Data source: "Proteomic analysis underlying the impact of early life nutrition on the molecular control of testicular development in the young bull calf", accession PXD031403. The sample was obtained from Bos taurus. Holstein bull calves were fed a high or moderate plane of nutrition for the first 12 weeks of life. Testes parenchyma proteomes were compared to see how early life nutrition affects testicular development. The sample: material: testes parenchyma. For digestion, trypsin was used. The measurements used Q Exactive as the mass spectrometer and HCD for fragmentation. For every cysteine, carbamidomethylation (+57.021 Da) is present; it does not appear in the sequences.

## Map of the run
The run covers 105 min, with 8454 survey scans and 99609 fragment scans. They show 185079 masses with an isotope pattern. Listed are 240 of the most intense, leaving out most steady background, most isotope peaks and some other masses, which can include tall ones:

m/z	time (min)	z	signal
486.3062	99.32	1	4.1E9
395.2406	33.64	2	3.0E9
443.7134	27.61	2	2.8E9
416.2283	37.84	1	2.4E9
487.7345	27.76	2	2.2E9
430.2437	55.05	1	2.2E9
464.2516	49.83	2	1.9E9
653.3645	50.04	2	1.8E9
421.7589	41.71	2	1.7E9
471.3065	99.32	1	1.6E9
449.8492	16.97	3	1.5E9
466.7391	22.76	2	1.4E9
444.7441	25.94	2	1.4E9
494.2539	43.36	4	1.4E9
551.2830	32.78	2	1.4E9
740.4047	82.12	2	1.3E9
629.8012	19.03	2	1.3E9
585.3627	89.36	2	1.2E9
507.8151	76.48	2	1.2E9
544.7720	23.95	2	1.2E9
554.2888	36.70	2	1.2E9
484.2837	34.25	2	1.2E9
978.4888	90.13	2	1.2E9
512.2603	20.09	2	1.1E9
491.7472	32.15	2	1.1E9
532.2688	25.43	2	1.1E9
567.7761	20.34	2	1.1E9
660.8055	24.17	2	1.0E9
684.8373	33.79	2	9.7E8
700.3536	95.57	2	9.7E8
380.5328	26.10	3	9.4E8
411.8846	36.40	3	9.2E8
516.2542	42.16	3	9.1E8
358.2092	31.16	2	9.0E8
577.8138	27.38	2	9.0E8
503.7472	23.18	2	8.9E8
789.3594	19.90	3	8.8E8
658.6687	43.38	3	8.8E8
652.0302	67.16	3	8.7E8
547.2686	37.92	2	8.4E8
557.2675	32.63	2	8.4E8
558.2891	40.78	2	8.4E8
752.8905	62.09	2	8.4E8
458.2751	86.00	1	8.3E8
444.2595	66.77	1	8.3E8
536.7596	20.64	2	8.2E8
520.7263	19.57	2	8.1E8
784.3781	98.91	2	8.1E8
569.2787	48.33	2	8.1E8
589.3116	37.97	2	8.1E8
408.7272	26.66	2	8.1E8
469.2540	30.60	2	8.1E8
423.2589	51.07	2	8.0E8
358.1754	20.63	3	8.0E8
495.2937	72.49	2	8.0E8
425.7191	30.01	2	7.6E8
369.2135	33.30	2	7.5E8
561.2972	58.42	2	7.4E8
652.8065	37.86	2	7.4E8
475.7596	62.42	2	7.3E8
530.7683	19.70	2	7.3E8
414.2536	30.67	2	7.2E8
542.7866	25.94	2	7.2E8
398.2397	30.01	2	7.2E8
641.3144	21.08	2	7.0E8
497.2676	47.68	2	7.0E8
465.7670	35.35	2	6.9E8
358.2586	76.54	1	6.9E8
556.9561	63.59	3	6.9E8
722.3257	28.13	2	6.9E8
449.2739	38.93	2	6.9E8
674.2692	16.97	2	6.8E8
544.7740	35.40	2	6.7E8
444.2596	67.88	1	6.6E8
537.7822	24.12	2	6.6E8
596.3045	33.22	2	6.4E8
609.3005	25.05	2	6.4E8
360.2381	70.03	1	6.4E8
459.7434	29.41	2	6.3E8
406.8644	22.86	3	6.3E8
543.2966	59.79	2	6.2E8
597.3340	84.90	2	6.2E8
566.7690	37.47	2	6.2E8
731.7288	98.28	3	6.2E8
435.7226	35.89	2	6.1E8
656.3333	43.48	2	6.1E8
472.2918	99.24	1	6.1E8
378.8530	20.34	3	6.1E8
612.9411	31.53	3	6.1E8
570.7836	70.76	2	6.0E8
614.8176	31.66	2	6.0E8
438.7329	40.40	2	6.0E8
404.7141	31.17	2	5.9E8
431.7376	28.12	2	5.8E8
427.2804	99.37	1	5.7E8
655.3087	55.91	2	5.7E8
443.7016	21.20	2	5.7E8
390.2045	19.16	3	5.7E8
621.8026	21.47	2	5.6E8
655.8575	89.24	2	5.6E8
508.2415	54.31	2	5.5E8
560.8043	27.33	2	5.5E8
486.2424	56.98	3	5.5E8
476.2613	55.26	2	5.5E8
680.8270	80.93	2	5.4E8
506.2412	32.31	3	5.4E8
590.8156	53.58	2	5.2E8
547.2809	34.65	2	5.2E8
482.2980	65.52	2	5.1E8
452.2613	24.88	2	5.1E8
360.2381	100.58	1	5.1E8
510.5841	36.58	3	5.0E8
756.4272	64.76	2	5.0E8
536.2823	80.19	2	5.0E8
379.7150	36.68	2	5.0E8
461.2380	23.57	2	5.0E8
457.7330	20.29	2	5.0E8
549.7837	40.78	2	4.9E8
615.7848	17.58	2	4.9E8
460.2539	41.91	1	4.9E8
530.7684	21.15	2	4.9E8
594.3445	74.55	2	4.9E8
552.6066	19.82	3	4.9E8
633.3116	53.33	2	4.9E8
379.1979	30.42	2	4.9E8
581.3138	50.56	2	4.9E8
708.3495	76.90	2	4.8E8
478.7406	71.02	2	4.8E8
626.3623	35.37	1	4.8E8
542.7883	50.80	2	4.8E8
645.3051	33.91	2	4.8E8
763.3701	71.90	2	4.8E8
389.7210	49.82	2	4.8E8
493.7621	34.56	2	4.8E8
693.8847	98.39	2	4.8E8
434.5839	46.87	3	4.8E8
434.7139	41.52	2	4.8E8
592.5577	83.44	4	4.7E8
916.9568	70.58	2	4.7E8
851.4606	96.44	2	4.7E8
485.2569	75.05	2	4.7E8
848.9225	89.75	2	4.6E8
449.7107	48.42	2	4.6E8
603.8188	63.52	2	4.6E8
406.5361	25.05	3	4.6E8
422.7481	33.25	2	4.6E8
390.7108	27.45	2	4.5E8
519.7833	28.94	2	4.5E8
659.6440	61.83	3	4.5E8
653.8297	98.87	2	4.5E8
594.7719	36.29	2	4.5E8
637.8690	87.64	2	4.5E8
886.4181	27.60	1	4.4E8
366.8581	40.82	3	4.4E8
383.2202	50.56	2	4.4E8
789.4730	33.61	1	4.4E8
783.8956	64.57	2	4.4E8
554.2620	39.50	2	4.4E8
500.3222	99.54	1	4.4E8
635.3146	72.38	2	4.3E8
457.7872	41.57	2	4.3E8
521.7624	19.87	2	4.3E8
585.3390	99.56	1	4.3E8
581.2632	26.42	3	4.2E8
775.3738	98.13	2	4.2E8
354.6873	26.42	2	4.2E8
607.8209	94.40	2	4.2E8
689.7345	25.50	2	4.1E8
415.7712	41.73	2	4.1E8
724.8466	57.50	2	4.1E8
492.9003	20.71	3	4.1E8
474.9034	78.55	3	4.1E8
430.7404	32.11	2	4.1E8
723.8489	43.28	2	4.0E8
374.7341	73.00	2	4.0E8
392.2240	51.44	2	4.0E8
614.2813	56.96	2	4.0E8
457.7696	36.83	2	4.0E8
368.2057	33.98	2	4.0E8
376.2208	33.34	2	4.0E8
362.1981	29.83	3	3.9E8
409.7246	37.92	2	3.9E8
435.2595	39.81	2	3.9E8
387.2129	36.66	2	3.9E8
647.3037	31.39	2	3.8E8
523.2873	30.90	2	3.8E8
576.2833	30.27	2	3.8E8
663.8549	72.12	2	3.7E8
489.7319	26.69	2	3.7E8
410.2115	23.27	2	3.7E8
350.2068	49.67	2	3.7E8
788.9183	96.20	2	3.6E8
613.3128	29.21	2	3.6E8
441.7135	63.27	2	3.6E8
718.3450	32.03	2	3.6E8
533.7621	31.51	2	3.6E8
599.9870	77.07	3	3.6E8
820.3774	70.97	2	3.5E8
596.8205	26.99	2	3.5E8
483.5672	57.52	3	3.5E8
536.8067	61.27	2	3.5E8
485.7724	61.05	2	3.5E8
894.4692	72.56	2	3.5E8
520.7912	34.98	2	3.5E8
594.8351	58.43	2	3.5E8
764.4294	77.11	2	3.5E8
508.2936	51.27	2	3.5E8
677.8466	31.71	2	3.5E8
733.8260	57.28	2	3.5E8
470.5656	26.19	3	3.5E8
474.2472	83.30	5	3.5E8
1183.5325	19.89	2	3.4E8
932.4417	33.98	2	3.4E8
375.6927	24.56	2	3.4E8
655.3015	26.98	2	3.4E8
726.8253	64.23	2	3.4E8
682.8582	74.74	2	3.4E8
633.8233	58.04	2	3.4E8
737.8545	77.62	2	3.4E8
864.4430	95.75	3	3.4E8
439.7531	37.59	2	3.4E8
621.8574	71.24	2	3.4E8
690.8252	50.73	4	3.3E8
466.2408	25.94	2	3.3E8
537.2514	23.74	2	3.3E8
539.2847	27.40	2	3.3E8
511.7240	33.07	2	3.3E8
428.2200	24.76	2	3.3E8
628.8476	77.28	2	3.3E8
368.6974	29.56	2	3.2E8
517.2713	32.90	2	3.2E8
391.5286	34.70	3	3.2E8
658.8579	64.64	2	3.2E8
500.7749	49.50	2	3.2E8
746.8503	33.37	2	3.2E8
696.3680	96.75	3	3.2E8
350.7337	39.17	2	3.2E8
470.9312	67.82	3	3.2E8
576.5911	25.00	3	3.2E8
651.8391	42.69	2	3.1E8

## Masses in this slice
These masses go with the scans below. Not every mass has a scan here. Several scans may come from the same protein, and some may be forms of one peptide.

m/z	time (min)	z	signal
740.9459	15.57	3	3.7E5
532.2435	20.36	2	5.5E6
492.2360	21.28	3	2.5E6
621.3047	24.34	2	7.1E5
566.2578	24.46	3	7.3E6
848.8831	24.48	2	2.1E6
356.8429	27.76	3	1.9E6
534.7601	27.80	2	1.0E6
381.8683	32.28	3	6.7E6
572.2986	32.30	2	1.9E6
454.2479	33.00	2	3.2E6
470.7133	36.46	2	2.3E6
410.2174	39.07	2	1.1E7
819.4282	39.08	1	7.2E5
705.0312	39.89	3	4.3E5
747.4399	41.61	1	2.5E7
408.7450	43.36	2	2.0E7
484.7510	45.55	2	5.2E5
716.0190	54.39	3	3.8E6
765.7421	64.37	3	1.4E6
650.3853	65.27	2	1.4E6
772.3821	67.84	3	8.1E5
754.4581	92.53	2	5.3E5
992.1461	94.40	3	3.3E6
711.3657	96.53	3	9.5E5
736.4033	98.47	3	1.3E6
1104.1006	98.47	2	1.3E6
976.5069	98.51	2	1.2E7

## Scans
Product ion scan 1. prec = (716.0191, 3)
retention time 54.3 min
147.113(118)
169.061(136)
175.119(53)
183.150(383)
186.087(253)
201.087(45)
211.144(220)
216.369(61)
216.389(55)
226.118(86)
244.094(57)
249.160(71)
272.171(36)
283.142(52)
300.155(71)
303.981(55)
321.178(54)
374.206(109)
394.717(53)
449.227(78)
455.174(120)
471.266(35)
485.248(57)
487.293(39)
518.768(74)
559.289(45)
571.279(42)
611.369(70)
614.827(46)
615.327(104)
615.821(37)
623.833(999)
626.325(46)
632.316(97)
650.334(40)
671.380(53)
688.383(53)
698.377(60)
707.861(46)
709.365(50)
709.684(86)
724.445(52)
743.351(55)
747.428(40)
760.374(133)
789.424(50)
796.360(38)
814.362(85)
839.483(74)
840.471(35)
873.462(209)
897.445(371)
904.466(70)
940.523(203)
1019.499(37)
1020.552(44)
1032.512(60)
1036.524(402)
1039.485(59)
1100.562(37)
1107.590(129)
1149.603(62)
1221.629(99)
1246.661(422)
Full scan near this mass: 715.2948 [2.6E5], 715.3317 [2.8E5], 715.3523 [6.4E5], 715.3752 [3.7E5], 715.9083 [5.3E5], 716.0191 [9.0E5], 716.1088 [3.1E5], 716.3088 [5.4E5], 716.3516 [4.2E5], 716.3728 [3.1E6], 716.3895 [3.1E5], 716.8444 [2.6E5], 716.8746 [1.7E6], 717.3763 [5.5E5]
Top hit: QDPLSSGEPQPLPSSPGAEPR
Certainty: fairly confident
From: DNA replication licensing factor MCM4 (MCM4, A0AAA9S1P6)
Peak identities: 897.45 [y9+]; 1107.59 [y11+]; 814.36 [b8+]; 449.23 [y9++]; 1039.49 [b10+]; 244.09 [b2+]; 175.12 [y1+]; 626.33 [y6+]; 796.36 [b8-H2O+]; 272.17 [y2+]

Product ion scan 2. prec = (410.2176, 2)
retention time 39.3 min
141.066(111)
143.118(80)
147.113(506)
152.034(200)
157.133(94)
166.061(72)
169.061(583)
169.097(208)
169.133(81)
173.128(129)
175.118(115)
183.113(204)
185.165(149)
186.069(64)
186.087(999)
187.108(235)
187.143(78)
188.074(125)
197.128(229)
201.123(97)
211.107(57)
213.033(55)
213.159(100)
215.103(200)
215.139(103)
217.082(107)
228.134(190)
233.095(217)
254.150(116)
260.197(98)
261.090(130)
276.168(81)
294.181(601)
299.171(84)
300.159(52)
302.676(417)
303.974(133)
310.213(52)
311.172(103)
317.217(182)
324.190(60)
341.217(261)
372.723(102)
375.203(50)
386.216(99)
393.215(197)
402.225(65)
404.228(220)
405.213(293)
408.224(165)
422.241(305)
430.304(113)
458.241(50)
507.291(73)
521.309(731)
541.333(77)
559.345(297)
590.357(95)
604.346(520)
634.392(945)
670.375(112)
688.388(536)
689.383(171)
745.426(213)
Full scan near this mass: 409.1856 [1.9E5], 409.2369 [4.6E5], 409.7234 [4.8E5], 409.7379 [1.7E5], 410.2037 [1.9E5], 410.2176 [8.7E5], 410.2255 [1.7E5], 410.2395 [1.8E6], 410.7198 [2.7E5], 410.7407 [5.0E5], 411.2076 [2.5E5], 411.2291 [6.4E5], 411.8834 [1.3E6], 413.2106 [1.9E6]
Top hit: MEEIGLK
Certainty: confident
From: PRA1 family protein 3 (ARL6IP5, Q5E9M1)
Peak identities: 688.39 [y6+]; 147.11 [y1+]; 559.35 [y5+]; 233.10 [a2+]; 317.22 [y3+]; 261.09 [b2+]; 430.30 [y4+]; 670.38 [y6-H2O+]; 260.20 [y2+]; 541.33 [y5-H2O+]

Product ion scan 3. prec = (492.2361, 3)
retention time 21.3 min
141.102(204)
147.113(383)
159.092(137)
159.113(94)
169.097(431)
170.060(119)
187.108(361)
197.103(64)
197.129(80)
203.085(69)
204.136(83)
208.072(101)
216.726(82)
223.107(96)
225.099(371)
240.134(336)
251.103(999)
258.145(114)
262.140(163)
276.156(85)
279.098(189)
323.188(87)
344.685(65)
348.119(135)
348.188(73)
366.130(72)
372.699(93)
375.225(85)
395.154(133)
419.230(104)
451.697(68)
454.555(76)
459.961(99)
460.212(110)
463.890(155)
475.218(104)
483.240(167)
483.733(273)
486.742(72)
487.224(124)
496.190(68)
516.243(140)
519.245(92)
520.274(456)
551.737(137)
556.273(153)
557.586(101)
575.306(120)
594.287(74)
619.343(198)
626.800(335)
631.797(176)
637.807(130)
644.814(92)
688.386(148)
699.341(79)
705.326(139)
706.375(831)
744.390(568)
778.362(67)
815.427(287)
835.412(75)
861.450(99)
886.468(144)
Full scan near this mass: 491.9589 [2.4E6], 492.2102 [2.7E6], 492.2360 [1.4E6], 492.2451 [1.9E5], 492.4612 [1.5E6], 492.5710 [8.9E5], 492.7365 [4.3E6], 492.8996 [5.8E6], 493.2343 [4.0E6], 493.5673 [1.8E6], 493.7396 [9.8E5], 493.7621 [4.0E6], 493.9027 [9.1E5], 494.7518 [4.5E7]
Top hit: WTSQHSDSQTLGK
Certainty: fairly confident
From: La ribonucleoprotein 1, translational regulator (LARP1, A0AAA9SJ67)
Peak identities: 147.11 [y1+]; 187.11 [y2-NH3+]; 159.09 [Imm-W]; 159.11 [y3++]; 644.81 [y12++]; 204.14 [y2+]; 835.41 [y8+]; 594.29 [y11++]; 486.74 [y9++]
Likely co-fragmented peptide: DYSVTANSK, 2+, precursor 492.74. Ions: 279.10 [b2+]; 348.19 [y3+]; 366.13 [b3+]; 520.27 [y5+]; 619.34 [y6+]; 706.38 [y7+]

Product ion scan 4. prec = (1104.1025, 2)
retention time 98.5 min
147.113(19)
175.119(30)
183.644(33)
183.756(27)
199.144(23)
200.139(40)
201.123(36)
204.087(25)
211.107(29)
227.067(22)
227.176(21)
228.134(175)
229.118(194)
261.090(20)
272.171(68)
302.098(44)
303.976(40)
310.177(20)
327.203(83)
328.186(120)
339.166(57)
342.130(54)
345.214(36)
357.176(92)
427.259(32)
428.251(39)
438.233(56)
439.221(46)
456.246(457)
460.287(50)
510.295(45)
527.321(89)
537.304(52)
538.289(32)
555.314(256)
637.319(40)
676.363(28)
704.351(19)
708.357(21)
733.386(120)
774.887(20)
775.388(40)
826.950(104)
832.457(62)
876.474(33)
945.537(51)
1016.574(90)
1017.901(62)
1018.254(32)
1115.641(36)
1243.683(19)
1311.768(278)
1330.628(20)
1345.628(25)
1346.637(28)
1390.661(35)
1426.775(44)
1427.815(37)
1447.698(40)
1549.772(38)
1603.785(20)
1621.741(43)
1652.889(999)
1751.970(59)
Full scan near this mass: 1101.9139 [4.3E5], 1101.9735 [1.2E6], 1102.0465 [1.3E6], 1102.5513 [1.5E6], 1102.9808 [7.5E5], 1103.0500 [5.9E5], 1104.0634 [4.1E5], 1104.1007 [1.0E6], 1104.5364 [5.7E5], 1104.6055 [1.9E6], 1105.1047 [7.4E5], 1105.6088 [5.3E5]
Top hit: VEVQVPEDPVVALVGTDATLR
Certainty: confident
From: CD276 antigen (CD276, F1N2H6)
Peak identities: 1652.89 [y16+]; 456.25 [b4+]; 1311.77 [y13+]; 555.31 [b5+]; 229.12 [b2+]; 228.13 [internal VQ]; 328.19 [b3+]; 733.39 [y7+]; 826.95 [y16++]; 357.18 [internal EVQ]; 1016.57 [y10+]; 527.32 [a5+]; 327.20 [internal VQV]; 832.46 [y8+]; 1751.97 [y17+]; 339.17 [internal EVQ-H2O]; 438.23 [b4-H2O+]; 342.13 [internal PED]; 537.30 [b5-H2O+]; 945.54 [y9+]; 460.29 [y4+]; 439.22 [b4-NH3+]; 1426.78 [y14+]; 637.32 [internal PEDPVV]; 200.14 [internal VQ-CO]; 428.25 [a4+]; 1115.64 [y11+]; 201.12 [a2+]; 876.47 [y17++]; 538.29 [b5-NH3+]; 175.12 [y1+]; 211.11 [b2-H2O+]; 676.36 [y6+]; 199.14 [internal VV]; 310.18 [b3-H2O+]

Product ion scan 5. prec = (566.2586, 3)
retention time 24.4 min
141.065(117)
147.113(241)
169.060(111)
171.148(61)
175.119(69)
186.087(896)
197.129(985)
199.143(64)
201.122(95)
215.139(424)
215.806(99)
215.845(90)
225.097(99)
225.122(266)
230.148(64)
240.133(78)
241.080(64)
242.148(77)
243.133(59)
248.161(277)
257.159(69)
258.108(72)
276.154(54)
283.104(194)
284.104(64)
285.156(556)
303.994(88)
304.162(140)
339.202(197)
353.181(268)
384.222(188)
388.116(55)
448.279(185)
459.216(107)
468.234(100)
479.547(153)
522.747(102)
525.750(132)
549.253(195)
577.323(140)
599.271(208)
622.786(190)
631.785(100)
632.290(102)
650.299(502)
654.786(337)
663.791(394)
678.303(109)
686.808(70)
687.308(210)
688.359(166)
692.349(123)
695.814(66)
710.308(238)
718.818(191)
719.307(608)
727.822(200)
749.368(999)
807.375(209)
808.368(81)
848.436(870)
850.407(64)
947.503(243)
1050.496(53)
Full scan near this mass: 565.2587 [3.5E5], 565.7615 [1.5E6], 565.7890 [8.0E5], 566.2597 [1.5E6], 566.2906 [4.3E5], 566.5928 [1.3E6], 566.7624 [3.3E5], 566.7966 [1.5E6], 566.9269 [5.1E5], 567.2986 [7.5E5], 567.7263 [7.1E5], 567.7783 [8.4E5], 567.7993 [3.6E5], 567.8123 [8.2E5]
Top hit: ELQEM[Oxidation]DKDDESLTK
Certainty: confident
From: Rho GDP-dissociation inhibitor 2 (ARHGDIB, Q9TU03)
Peak identities: 719.31 [y12-NH3++]; 215.14 [a2+]; 663.79 [y11++]; 654.79 [y11-H2O++]; 248.16 [y2+]; 353.18 [b3-H2O+]; 225.12 [b2-H2O+]; 147.11 [y1+]; 807.38 [y7+]; 599.27 [y10++]; 727.82 [y12++]; 718.82 [y12-H2O++]; 448.28 [y4+]; 577.32 [y5+]; 525.75 [y9++]; 692.35 [y6+]; 468.23 [y8++]; 230.15 [y2-H2O+]; 243.13 [b2+]; 1050.50 [y9+]
Likely co-fragmented peptide: ANVVVTGEESK, 2+, precursor 566.80. Ions: 186.09 [b2+]; 285.16 [b3+]; 384.22 [b4+]; 549.25 [y5+]; 650.30 [y6+]; 749.37 [y7+]; 848.44 [y8+]; 947.50 [y9+]

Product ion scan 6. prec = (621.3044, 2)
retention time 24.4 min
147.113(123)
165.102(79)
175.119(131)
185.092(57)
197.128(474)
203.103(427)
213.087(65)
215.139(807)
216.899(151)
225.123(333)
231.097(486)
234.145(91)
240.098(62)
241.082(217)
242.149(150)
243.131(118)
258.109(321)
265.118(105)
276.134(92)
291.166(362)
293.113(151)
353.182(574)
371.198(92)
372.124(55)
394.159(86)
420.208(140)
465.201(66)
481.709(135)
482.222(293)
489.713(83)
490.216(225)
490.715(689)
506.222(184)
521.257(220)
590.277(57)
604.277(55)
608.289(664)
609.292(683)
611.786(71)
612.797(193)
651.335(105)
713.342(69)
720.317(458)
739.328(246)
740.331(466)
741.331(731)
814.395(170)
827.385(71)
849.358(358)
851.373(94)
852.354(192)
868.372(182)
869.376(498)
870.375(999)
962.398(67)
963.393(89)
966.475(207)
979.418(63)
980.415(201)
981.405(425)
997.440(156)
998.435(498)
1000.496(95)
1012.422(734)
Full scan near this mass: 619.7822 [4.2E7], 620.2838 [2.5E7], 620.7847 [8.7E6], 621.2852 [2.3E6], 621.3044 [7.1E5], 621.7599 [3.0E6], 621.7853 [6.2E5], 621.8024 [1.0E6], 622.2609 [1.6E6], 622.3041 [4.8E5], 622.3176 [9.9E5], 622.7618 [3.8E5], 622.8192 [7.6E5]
Top hit: FQDTVTQTSSK
Certainty: fairly confident
From: CWF19-like protein 2 (CWF19L2, F1MR62)
Peak identities: 966.48 [y9+]; 612.80 [p-NH3++]; 147.11 [y1+]; 651.34 [y6+]; 276.13 [b2+]; 234.15 [y2+]
Likely co-fragmented peptide: TEYEVDSEDR, 2+, precursor 621.76. Ions: 175.12 [y1+]; 231.10 [b2+]; 394.16 [b3+]; 506.22 [y4+]; 720.32 [y6+]; 849.36 [y7+]; 1012.42 [y8+]

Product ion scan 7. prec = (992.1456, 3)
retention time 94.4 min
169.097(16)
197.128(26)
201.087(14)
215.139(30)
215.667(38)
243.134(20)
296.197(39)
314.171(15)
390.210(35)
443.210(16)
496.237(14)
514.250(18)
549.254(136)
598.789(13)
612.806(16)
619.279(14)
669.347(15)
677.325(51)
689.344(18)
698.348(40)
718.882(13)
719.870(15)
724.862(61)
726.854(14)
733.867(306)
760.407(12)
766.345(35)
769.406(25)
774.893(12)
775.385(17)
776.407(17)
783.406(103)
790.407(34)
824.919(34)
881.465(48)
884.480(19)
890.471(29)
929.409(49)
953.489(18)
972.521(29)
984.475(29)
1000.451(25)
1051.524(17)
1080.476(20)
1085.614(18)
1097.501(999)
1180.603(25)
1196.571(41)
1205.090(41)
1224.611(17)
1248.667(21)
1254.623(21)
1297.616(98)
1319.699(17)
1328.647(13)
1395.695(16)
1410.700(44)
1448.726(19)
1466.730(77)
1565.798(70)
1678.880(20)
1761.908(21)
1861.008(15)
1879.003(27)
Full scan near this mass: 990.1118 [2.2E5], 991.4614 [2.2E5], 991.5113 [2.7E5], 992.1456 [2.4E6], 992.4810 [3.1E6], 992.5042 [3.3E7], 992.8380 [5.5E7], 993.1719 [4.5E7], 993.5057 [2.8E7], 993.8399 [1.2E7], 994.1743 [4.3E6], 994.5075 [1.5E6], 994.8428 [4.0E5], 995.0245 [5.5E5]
Top hit: ATFM[Oxidation]VGSYGPRPEEYEFLTPIEEAPK
Certainty: tentative
From: Rho GDP-dissociation inhibitor 2 (ARHGDIB, Q9TU03), if the peptide is right
Peak identities: 783.41 [y13++]; 1565.80 [y13+]; 1205.09 [y21++]; 1196.57 [y21-NH3++]; 1254.62 [y22++]; 884.48 [y8+]; 1051.52 [y18++]; 669.35 [y6-NH3+]; 718.88 [y12++]; 774.89 [y13-NH3++]
Likely co-fragmented peptide: EIAEAYLGHPVTNAVITVPAYFNDSQR, 3+, precursor 992.50. Ions: 243.13 [b2+]; 314.17 [b3+]; 390.21 [y3+]; 619.28 [y5+]; 790.41 [b7+]; 1000.45 [y8+]; 1097.50 [y9+]; 1180.60 [b11+]; 1395.70 [b13+]; 1466.73 [b14+]; 1678.88 [b16+]; 1879.00 [b18+]

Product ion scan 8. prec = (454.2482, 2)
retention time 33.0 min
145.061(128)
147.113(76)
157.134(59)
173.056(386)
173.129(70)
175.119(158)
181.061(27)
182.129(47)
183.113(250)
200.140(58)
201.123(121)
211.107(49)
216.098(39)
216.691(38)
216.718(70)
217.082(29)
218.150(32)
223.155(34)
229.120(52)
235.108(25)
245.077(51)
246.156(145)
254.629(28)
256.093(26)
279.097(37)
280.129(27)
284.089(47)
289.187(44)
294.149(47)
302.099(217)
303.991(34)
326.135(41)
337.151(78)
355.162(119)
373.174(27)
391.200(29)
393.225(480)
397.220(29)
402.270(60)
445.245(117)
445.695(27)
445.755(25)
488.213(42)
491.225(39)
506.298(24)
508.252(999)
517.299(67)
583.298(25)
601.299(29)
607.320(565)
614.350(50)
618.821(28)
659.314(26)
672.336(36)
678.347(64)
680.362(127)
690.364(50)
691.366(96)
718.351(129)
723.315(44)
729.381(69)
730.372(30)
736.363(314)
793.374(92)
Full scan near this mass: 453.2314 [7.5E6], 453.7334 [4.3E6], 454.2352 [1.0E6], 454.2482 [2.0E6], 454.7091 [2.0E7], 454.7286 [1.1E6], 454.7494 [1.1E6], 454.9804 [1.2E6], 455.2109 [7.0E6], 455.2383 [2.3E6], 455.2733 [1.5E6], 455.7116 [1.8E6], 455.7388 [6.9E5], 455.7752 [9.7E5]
Top hit: QVYDIAAK
Certainty: fairly confident
From: Alkylglycerone-phosphate synthase (AGPS, A0A3Q1NBU3)
Peak identities: 680.36 [y6+]; 201.12 [y2-NH3+]; 445.25 [p-H2O++]; 147.11 [y1+]; 517.30 [y5+]; 402.27 [y4+]; 200.14 [a2+]; 211.11 [b2-NH3+]; 289.19 [y3+]; 488.21 [b4-H2O+]; 672.34 [b6-H2O+]; 218.15 [y2+]; 391.20 [b3+]; 601.30 [b5-H2O+]
Likely co-fragmented peptide: GDEVDFAR, 2+, precursor 454.71. Ions: 173.06 [b2+]; 175.12 [y1+]; 246.16 [y2+]; 302.10 [b3+]; 393.23 [y3+]; 508.25 [y4+]; 607.32 [y5+]; 736.36 [y6+]

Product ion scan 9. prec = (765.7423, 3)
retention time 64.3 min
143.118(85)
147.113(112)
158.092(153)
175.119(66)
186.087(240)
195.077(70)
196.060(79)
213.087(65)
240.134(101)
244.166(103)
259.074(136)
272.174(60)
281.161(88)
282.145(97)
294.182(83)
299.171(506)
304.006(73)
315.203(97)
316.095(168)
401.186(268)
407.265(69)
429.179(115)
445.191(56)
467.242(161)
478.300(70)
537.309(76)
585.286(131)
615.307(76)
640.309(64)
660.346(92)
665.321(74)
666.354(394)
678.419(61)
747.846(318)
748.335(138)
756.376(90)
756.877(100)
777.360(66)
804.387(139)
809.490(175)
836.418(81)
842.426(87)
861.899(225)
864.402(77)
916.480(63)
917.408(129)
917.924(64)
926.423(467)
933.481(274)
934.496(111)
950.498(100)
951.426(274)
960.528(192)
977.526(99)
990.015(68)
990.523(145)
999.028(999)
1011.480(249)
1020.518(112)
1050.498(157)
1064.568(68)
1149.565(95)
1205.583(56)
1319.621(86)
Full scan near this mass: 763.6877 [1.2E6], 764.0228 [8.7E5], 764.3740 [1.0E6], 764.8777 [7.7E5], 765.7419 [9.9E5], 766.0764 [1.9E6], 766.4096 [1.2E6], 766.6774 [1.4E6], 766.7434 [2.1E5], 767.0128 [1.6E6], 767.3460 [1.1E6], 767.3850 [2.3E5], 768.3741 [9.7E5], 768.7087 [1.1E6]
Top hit: NALPPVLATVNGQSPPEHSAPAK
Certainty: fairly confident
From: La ribonucleoprotein 1, translational regulator (LARP1, A0AAA9SJ67)
Peak identities: 999.03 [y20++]; 299.17 [b3+]; 666.35 [y20+++]; 933.48 [y9+]; 186.09 [b2+]; 467.24 [y9++]; 158.09 [a2+]; 990.52 [y20-NH3++]; 1020.52 [y10+]; 147.11 [y1+]; 240.13 [internal APA]; 950.50 [y19++]; 315.20 [y3+]; 282.15 [b3-NH3+]; 281.16 [b3-H2O+]; 1319.62 [y13+]; 294.18 [internal PPV]; 836.42 [y8+]; 478.30 [internal PPVLA]; 407.27 [internal LPPV]; 990.02 [y20-H2O++]; 1205.58 [y12+]
Likely co-fragmented peptide: EM[Oxidation]GIEDISEEVVSSHQSYSR, 3+, precursor 766.68. Ions: 175.12 [y1+]; 640.31 [y5+]; 777.36 [y6+]; 951.43 [y8+]; 1050.50 [y9+]; 1149.57 [y10+]

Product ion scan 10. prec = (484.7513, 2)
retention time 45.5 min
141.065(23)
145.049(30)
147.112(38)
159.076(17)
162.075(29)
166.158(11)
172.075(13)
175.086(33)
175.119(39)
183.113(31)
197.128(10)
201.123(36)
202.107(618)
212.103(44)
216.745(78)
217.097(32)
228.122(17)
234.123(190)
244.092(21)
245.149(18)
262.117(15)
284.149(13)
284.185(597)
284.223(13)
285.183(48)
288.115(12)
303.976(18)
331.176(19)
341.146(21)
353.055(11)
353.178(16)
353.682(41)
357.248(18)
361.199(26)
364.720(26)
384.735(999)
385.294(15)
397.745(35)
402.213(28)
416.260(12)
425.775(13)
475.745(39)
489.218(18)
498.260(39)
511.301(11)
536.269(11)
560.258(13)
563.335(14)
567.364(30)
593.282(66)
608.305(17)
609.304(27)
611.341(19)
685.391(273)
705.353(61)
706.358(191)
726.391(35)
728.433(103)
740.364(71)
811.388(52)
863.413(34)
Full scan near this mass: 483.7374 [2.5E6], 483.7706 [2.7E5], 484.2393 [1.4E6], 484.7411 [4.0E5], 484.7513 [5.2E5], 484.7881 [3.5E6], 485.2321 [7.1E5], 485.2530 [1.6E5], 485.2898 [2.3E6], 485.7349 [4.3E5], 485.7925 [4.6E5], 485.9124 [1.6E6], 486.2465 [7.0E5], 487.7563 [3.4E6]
Top hit: EVELHWR
Certainty: fairly confident
From: non-specific serine/threonine protein kinase (MAPKAPK2, F1MCX5)
Peak identities: 475.75 [p-H2O++]; 498.26 [y3+]; 175.12 [y1+]; 201.12 [a2+]; 361.20 [y2+]; 611.34 [y4+]; 608.31 [b5+]

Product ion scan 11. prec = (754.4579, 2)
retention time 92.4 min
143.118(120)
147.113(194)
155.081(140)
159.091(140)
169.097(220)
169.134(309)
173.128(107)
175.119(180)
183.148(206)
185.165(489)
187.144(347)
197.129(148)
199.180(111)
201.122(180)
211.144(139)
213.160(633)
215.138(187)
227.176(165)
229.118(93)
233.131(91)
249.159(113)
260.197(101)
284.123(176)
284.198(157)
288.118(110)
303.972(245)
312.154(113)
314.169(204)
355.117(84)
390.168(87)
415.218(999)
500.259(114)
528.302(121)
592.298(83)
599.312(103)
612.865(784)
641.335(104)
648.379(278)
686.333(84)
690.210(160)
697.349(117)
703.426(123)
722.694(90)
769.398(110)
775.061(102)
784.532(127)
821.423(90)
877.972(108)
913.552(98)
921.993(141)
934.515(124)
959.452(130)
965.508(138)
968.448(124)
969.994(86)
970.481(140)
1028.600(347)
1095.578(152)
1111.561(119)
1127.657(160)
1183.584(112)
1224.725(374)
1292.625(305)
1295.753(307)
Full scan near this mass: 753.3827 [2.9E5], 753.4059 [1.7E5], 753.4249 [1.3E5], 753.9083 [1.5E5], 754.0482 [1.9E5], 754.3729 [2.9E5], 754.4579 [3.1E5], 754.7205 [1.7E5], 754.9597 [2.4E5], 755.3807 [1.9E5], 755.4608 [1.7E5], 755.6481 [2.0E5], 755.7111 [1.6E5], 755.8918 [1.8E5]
Top hit: VIAPVDEAQLIVLK
Certainty: confident
From: Platelet endothelial cell adhesion molecule (PECAM1, A0AAA9SCA9)
Peak identities: 612.87 [y11++]; 213.16 [b2+]; 185.17 [a2+]; 1224.73 [y11+]; 1028.60 [y9+]; 1295.75 [y12+]; 648.38 [y12++]; 147.11 [y1+]; 1127.66 [y10+]; 284.20 [b3+]; 784.53 [y7+]; 312.15 [internal PVD]; 260.20 [y2+]

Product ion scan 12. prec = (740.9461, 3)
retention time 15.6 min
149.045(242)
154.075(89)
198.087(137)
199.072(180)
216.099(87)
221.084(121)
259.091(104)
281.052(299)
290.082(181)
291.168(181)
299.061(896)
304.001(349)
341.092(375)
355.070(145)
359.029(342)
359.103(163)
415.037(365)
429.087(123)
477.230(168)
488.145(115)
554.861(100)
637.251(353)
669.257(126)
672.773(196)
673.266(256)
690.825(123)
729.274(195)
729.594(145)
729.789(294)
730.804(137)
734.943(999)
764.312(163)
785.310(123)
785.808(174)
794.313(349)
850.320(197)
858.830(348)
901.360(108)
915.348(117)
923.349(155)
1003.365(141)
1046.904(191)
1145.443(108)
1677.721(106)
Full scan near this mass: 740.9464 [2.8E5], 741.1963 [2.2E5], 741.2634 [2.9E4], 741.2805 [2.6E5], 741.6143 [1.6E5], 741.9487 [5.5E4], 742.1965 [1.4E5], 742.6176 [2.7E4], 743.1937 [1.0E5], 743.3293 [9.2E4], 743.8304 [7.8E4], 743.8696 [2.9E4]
Top hit: QSCEEENAGAEDHDGDGEGSK
Certainty: confident
From: CD276 antigen (CD276, F1N2H6)
Peak identities: 734.94 [p-H2O+++]; 637.25 [y13++]; 794.31 [y16++]; 858.83 [y17++]; 729.79 [y15++]; 850.32 [y17-NH3++]; 672.77 [y14++]; 729.27 [b13++]; 1046.90 [y20++]; 291.17 [y3+]; 290.08 [internal CE]; 199.07 [b2-NH3+]; 785.81 [y16-NH3++]; 477.23 [y5+]; 764.31 [y8+]; 359.10 [b3-NH3+]; 923.35 [y18++]; 1003.37 [y19++]; 198.09 [b2-H2O+]; 785.31 [y16-H2O++]; 488.15 [b4-NH3+]; 1145.44 [y11+]; 901.36 [y9+]; 259.09 [internal EE]; 216.10 [b2+]

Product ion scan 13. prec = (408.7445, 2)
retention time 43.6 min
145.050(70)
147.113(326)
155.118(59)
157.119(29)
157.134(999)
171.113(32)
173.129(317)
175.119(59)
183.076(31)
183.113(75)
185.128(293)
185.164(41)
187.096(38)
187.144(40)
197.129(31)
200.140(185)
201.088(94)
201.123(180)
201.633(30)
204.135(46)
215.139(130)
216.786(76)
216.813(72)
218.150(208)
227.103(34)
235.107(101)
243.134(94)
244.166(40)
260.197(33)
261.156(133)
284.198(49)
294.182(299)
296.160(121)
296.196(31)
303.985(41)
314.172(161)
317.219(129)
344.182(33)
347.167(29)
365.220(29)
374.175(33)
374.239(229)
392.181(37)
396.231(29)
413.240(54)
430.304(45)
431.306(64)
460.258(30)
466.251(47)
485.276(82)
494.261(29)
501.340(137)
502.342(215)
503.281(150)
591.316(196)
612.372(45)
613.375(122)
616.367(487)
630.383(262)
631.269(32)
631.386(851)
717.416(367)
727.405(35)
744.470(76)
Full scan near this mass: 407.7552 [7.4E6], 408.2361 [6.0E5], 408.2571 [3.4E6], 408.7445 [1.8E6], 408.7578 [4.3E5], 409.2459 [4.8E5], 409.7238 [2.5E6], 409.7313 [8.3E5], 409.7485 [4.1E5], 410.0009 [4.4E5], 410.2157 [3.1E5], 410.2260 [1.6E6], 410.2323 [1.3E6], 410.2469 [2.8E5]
Top hit: not identified

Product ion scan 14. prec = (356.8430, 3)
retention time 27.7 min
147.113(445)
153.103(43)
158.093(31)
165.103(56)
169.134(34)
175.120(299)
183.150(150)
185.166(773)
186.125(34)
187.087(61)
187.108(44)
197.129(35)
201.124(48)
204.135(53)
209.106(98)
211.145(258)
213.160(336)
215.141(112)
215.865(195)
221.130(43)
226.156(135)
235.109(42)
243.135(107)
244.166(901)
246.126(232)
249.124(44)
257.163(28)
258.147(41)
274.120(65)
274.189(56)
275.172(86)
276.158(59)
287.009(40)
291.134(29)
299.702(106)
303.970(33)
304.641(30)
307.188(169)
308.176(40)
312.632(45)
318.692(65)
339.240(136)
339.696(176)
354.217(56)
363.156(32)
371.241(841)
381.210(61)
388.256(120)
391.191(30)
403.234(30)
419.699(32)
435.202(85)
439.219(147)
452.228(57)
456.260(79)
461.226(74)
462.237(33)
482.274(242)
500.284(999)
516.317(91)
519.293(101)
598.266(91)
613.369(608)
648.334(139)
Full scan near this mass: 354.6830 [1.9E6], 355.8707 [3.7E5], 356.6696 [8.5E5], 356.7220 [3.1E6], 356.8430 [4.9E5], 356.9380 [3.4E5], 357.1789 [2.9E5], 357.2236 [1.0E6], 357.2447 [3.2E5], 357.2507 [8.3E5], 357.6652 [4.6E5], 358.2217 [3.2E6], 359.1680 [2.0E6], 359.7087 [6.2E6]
Top hit: FCLESERK
Certainty: fairly confident
From: Polyadenylate-binding protein-interacting protein 1 (PAIP1, A5PKG2)
Peak identities: 147.11 [y1+]; 648.33 [y5+]; 519.29 [y4+]; 461.23 [y7++]; 381.21 [y6++]; 452.23 [y7-H2O++]

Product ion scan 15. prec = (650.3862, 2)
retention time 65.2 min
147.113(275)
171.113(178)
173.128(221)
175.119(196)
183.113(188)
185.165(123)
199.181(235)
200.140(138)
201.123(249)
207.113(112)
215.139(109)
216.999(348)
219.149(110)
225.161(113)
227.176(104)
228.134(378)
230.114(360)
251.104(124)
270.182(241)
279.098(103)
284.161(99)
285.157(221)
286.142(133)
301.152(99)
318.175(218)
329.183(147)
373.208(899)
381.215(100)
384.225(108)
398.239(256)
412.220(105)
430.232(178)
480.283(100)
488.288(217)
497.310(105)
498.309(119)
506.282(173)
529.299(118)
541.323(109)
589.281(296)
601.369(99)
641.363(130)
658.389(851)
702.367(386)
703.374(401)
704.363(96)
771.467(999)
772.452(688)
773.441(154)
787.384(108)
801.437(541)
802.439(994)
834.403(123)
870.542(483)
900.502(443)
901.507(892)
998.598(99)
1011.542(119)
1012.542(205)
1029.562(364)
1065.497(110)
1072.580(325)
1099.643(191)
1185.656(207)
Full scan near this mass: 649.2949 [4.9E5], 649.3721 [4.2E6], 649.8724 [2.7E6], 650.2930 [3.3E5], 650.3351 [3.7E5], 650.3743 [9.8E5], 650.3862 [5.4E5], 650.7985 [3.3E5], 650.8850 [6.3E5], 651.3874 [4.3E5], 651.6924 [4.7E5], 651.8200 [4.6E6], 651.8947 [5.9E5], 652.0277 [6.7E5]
Top hit: VTTQVLGLGINGK
Certainty: confident
From: non-specific serine/threonine protein kinase (MAPKAPK2, F1MCX5)
Peak identities: 771.47 [y8+]; 658.39 [y7+]; 870.54 [y9+]; 228.13 [internal GLG]; 147.11 [y1+]; 201.12 [b2+]; 285.16 [internal GIN]; 173.13 [a2+]; 318.18 [y3+]; 488.29 [y5+]; 1099.64 [y11+]; 183.11 [b2-H2O+]; 430.23 [b4+]; 329.18 [internal TQV]; 641.36 [y7-NH3+]; 529.30 [b5+]; 541.32 [y11-H2O++]; 412.22 [b4-H2O+]; 998.60 [y10+]; 301.15 [y3-NH3+]; 601.37 [y6+]; 284.16 [b3-H2O+]
Likely co-fragmented peptide: LGVQVVITDPEK, 2+, precursor 649.37. Ions: 171.11 [b2+]; 270.18 [b3+]; 373.21 [y3+]; 398.24 [b4+]; 497.31 [b5+]; 589.28 [y5+]; 702.37 [y6+]; 801.44 [y7+]; 900.50 [y8+]

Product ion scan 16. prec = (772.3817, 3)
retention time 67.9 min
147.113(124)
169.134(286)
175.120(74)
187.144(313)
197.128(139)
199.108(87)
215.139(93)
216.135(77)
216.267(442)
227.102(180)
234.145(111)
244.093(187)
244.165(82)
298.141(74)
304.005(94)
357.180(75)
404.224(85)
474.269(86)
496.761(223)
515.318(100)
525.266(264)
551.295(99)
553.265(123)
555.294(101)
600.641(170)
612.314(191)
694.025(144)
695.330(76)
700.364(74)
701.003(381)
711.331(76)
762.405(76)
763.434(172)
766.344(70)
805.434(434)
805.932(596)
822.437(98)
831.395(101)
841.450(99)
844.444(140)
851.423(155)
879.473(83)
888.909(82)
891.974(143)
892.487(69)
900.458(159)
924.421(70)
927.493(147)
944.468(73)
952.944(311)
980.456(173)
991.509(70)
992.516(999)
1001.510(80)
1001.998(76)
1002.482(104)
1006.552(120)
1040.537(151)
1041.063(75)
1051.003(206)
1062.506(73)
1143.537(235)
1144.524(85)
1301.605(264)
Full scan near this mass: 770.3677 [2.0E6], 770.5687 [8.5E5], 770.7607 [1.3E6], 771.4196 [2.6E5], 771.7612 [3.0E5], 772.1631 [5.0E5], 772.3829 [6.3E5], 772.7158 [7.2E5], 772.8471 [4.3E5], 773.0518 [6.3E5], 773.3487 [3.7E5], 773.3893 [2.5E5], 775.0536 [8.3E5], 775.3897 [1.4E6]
Top hit: TLPVGADIQNSSDESHLFTQR
Certainty: fairly confident
From: Spindle and centriole-associated protein 1 (SPICE1, Q2T9X8)
Peak identities: 992.52 [b10-NH3+]; 701.00 [y19+++]; 187.14 [a2+]; 952.94 [y17++]; 1051.00 [y19++]; 244.09 [internal GAD]; 197.13 [b2-H2O+]; 1002.48 [y18++]; 831.40 [y14++]; 551.30 [y4+]; 215.14 [b2+]; 404.22 [y3+]; 888.91 [y15++]; 357.18 [internal DIQ]; 175.12 [y1+]; 1062.51 [b20-NH3++]; 766.34 [y13-NH3++]; 924.42 [y16++]; 991.51 [b10-H2O+]

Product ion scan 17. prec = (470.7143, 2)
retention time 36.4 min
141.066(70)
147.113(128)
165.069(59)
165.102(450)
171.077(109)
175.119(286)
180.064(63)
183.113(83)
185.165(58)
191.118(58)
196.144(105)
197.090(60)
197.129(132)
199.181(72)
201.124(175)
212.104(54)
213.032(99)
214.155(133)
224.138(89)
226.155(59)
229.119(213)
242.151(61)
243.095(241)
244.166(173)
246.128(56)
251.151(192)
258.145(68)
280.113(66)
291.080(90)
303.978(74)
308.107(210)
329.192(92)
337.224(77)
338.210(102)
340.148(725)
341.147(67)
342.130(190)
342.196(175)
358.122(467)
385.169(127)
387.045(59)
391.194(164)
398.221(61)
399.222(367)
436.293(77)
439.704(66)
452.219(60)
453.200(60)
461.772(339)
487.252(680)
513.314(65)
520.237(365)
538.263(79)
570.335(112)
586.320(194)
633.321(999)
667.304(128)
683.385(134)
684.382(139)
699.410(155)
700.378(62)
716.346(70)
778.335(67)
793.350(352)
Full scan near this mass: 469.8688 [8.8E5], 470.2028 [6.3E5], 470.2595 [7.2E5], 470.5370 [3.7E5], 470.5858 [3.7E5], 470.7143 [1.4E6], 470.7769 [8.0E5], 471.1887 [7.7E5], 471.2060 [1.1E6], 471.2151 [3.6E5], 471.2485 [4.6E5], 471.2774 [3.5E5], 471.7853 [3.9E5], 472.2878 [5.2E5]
Top hit: FCLESER
Certainty: confident
From: Polyadenylate-binding protein-interacting protein 1 (PAIP1, A5PKG2)
Peak identities: 633.32 [y5+]; 520.24 [y4+]; 793.35 [y6+]; 175.12 [y1+]; 308.11 [b2+]; 391.19 [y3+]; 280.11 [a2+]

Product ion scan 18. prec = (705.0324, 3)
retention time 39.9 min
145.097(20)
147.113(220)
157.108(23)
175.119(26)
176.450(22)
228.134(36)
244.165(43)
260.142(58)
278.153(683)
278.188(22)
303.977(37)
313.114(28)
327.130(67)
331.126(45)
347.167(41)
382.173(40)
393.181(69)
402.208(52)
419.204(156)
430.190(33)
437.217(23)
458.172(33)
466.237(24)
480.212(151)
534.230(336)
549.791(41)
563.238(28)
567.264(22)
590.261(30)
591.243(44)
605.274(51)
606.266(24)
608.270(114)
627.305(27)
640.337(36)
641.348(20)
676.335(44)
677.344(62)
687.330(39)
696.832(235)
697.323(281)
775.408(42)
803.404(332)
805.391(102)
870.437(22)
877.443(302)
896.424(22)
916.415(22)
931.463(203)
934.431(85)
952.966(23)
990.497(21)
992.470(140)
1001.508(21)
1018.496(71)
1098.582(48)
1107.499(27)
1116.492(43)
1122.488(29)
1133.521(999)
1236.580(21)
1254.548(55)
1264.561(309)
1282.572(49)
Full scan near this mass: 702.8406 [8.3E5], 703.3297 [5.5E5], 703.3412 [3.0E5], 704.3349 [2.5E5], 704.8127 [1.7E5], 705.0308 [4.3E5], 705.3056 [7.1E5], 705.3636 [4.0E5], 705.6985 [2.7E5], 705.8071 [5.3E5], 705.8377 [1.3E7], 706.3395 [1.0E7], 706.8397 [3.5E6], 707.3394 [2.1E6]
Top hit: TAATGTAAPTATPAAQESGTIPK
Certainty: tentative
From: Alkylglycerone-phosphate synthase (AGPS, A0A3Q1NBU3), if the peptide is right
Peak identities: 147.11 [y1+]; 677.34 [y14-H2O++]; 1098.58 [y11+]; 244.17 [y2+]; 549.79 [y11++]; 627.31 [b8-H2O+]; 145.10 [a2+]

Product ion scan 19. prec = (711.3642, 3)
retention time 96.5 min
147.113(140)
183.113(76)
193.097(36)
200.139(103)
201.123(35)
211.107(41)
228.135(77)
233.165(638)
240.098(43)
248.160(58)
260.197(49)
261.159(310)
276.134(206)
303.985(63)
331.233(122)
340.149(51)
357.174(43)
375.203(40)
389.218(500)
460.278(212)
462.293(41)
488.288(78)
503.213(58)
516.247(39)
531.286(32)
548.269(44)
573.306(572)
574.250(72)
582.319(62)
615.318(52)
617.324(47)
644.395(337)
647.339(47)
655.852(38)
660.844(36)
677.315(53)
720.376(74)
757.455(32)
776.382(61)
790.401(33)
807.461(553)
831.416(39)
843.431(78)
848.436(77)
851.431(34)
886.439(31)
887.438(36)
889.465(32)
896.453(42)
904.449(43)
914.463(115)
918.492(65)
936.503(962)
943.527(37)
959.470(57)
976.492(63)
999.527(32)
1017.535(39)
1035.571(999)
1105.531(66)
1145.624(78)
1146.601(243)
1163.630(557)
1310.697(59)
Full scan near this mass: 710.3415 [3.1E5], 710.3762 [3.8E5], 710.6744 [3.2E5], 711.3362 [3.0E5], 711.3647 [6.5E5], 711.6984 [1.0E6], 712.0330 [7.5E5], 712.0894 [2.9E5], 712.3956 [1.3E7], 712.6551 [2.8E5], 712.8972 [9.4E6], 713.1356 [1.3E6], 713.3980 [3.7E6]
Top hit: TPM[Oxidation]GIVLDALEQQEETITK
Certainty: fairly confident
From: PRA1 family protein 3 (ARL6IP5, Q5E9M1)
Peak identities: 147.11 [y1+]; 914.46 [b9+]; 843.43 [b8+]; 848.44 [y7+]; 720.38 [y6+]; 1105.53 [y9+]; 976.49 [y8+]; 248.16 [y2+]; 959.47 [y8-NH3+]; 615.32 [b6+]; 896.45 [b9-H2O+]; 462.29 [y4+]; 831.42 [y7-NH3+]; 516.25 [b5+]

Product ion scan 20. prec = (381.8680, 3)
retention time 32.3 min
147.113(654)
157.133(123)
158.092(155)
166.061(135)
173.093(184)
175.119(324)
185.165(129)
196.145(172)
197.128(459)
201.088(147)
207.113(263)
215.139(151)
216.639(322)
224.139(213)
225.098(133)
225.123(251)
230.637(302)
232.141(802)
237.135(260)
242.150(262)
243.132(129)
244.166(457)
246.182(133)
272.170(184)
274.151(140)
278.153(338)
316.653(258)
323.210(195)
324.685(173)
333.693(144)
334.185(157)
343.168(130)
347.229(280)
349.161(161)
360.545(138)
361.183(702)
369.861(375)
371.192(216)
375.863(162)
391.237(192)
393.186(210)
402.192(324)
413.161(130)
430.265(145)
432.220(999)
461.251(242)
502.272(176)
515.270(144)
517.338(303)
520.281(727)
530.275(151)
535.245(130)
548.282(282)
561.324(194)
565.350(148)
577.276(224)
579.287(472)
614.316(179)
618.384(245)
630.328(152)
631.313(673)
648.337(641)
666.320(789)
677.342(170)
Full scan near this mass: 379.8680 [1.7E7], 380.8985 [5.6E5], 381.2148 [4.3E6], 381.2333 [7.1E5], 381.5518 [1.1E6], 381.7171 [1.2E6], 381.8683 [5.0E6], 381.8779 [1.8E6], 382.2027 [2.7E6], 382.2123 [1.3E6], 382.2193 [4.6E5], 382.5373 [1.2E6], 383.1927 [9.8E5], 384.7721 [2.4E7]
Top hit: QLVHSFAEGR
Certainty: confident
From: CD276 antigen (CD276, F1N2H6)
Peak identities: 432.22 [y4+]; 232.14 [y2+]; 666.32 [y6+]; 361.18 [y3+]; 579.29 [y5+]; 175.12 [y1+]; 402.19 [y7++]; 230.64 [b4-H2O++]; 548.28 [b5-NH3+]; 242.15 [b2+]; 225.12 [b2-NH3+]; 461.25 [b4-NH3+]; 224.14 [b2-H2O+]; 393.19 [y7-H2O++]; 323.21 [b3-H2O+]; 375.86 [p-H2O+++]; 158.09 [y1-NH3+]; 274.15 [b5-H2O++]; 343.17 [y3-H2O+]
Likely co-fragmented peptide: M[Oxidation]QHITGLTVK, 3+, precursor 381.88. Ions: 147.11 [y1+]; 246.18 [y2+]; 347.23 [y3+]; 413.16 [b3+]; 517.34 [y5+]; 618.38 [y6+]

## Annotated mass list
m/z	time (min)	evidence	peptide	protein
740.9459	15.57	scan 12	QSCEEENAGAEDHDGDGEGSK	CD276
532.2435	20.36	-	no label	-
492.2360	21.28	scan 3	WTSQHSDSQTLGK	LARP1
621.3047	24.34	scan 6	FQDTVTQTSSK	CWF19L2
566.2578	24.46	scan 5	ELQEM[Oxidation]DKDDESLTK	ARHGDIB
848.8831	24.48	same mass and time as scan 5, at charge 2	ELQEM[Oxidation]DKDDESLTK	ARHGDIB
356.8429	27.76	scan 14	FCLESERK	PAIP1
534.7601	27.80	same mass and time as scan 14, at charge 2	FCLESERK	PAIP1
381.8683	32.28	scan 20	QLVHSFAEGR	CD276
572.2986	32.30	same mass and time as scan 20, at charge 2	QLVHSFAEGR	CD276
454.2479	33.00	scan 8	QVYDIAAK	AGPS
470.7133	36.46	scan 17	FCLESER	PAIP1
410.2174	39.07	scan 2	MEEIGLK	ARL6IP5
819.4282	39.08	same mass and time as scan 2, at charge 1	MEEIGLK	ARL6IP5
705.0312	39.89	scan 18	TAATGTAAPTATPAAQESGTIPK (uncertain)	AGPS, if the peptide is right
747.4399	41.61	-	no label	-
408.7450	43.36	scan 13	no label	-
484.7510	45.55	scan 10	EVELHWR	MAPKAPK2
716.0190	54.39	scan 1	QDPLSSGEPQPLPSSPGAEPR	MCM4
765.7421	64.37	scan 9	NALPPVLATVNGQSPPEHSAPAK	LARP1
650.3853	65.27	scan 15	VTTQVLGLGINGK	MAPKAPK2
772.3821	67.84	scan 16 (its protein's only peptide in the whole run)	TLPVGADIQNSSDESHLFTQR	SPICE1 (rests on one peptide)
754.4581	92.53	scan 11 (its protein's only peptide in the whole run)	VIAPVDEAQLIVLK	PECAM1 (rests on one peptide)
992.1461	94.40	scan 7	ATFM[Oxidation]VGSYGPRPEEYEFLTPIEEAPK (uncertain)	ARHGDIB, if the peptide is right
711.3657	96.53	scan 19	TPM[Oxidation]GIVLDALEQQEETITK	ARL6IP5
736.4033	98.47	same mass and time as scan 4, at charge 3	VEVQVPEDPVVALVGTDATLR	CD276
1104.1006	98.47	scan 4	VEVQVPEDPVVALVGTDATLR	CD276
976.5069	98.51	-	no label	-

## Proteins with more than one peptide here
- Scans 2 and 19: 2 peptides of PRA1 family protein 3 (ARL6IP5, Q5E9M1). These scans cover residues 152-158 and 160-178 of its 188 residues.
- Scans 3 and 9: 2 peptides of La ribonucleoprotein 1, translational regulator (LARP1, A0AAA9SJ67). These scans cover residues 179-201 and 1133-1145 of its 1145 residues.
- Scans 4, 12 and 20: 3 peptides of CD276 antigen (CD276, F1N2H6). These scans cover residues 28-48, 73-82 and 493-513 of its 533 residues.
- Scans 10 and 15: 2 peptides of non-specific serine/threonine protein kinase (MAPKAPK2, F1MCX5). These scans cover residues 74-86 and 149-155 of its 445 residues.
- Scans 14 and 17: 2 peptides of Polyadenylate-binding protein-interacting protein 1 (PAIP1, A5PKG2). These scans cover residues 390-397 of its 400 residues.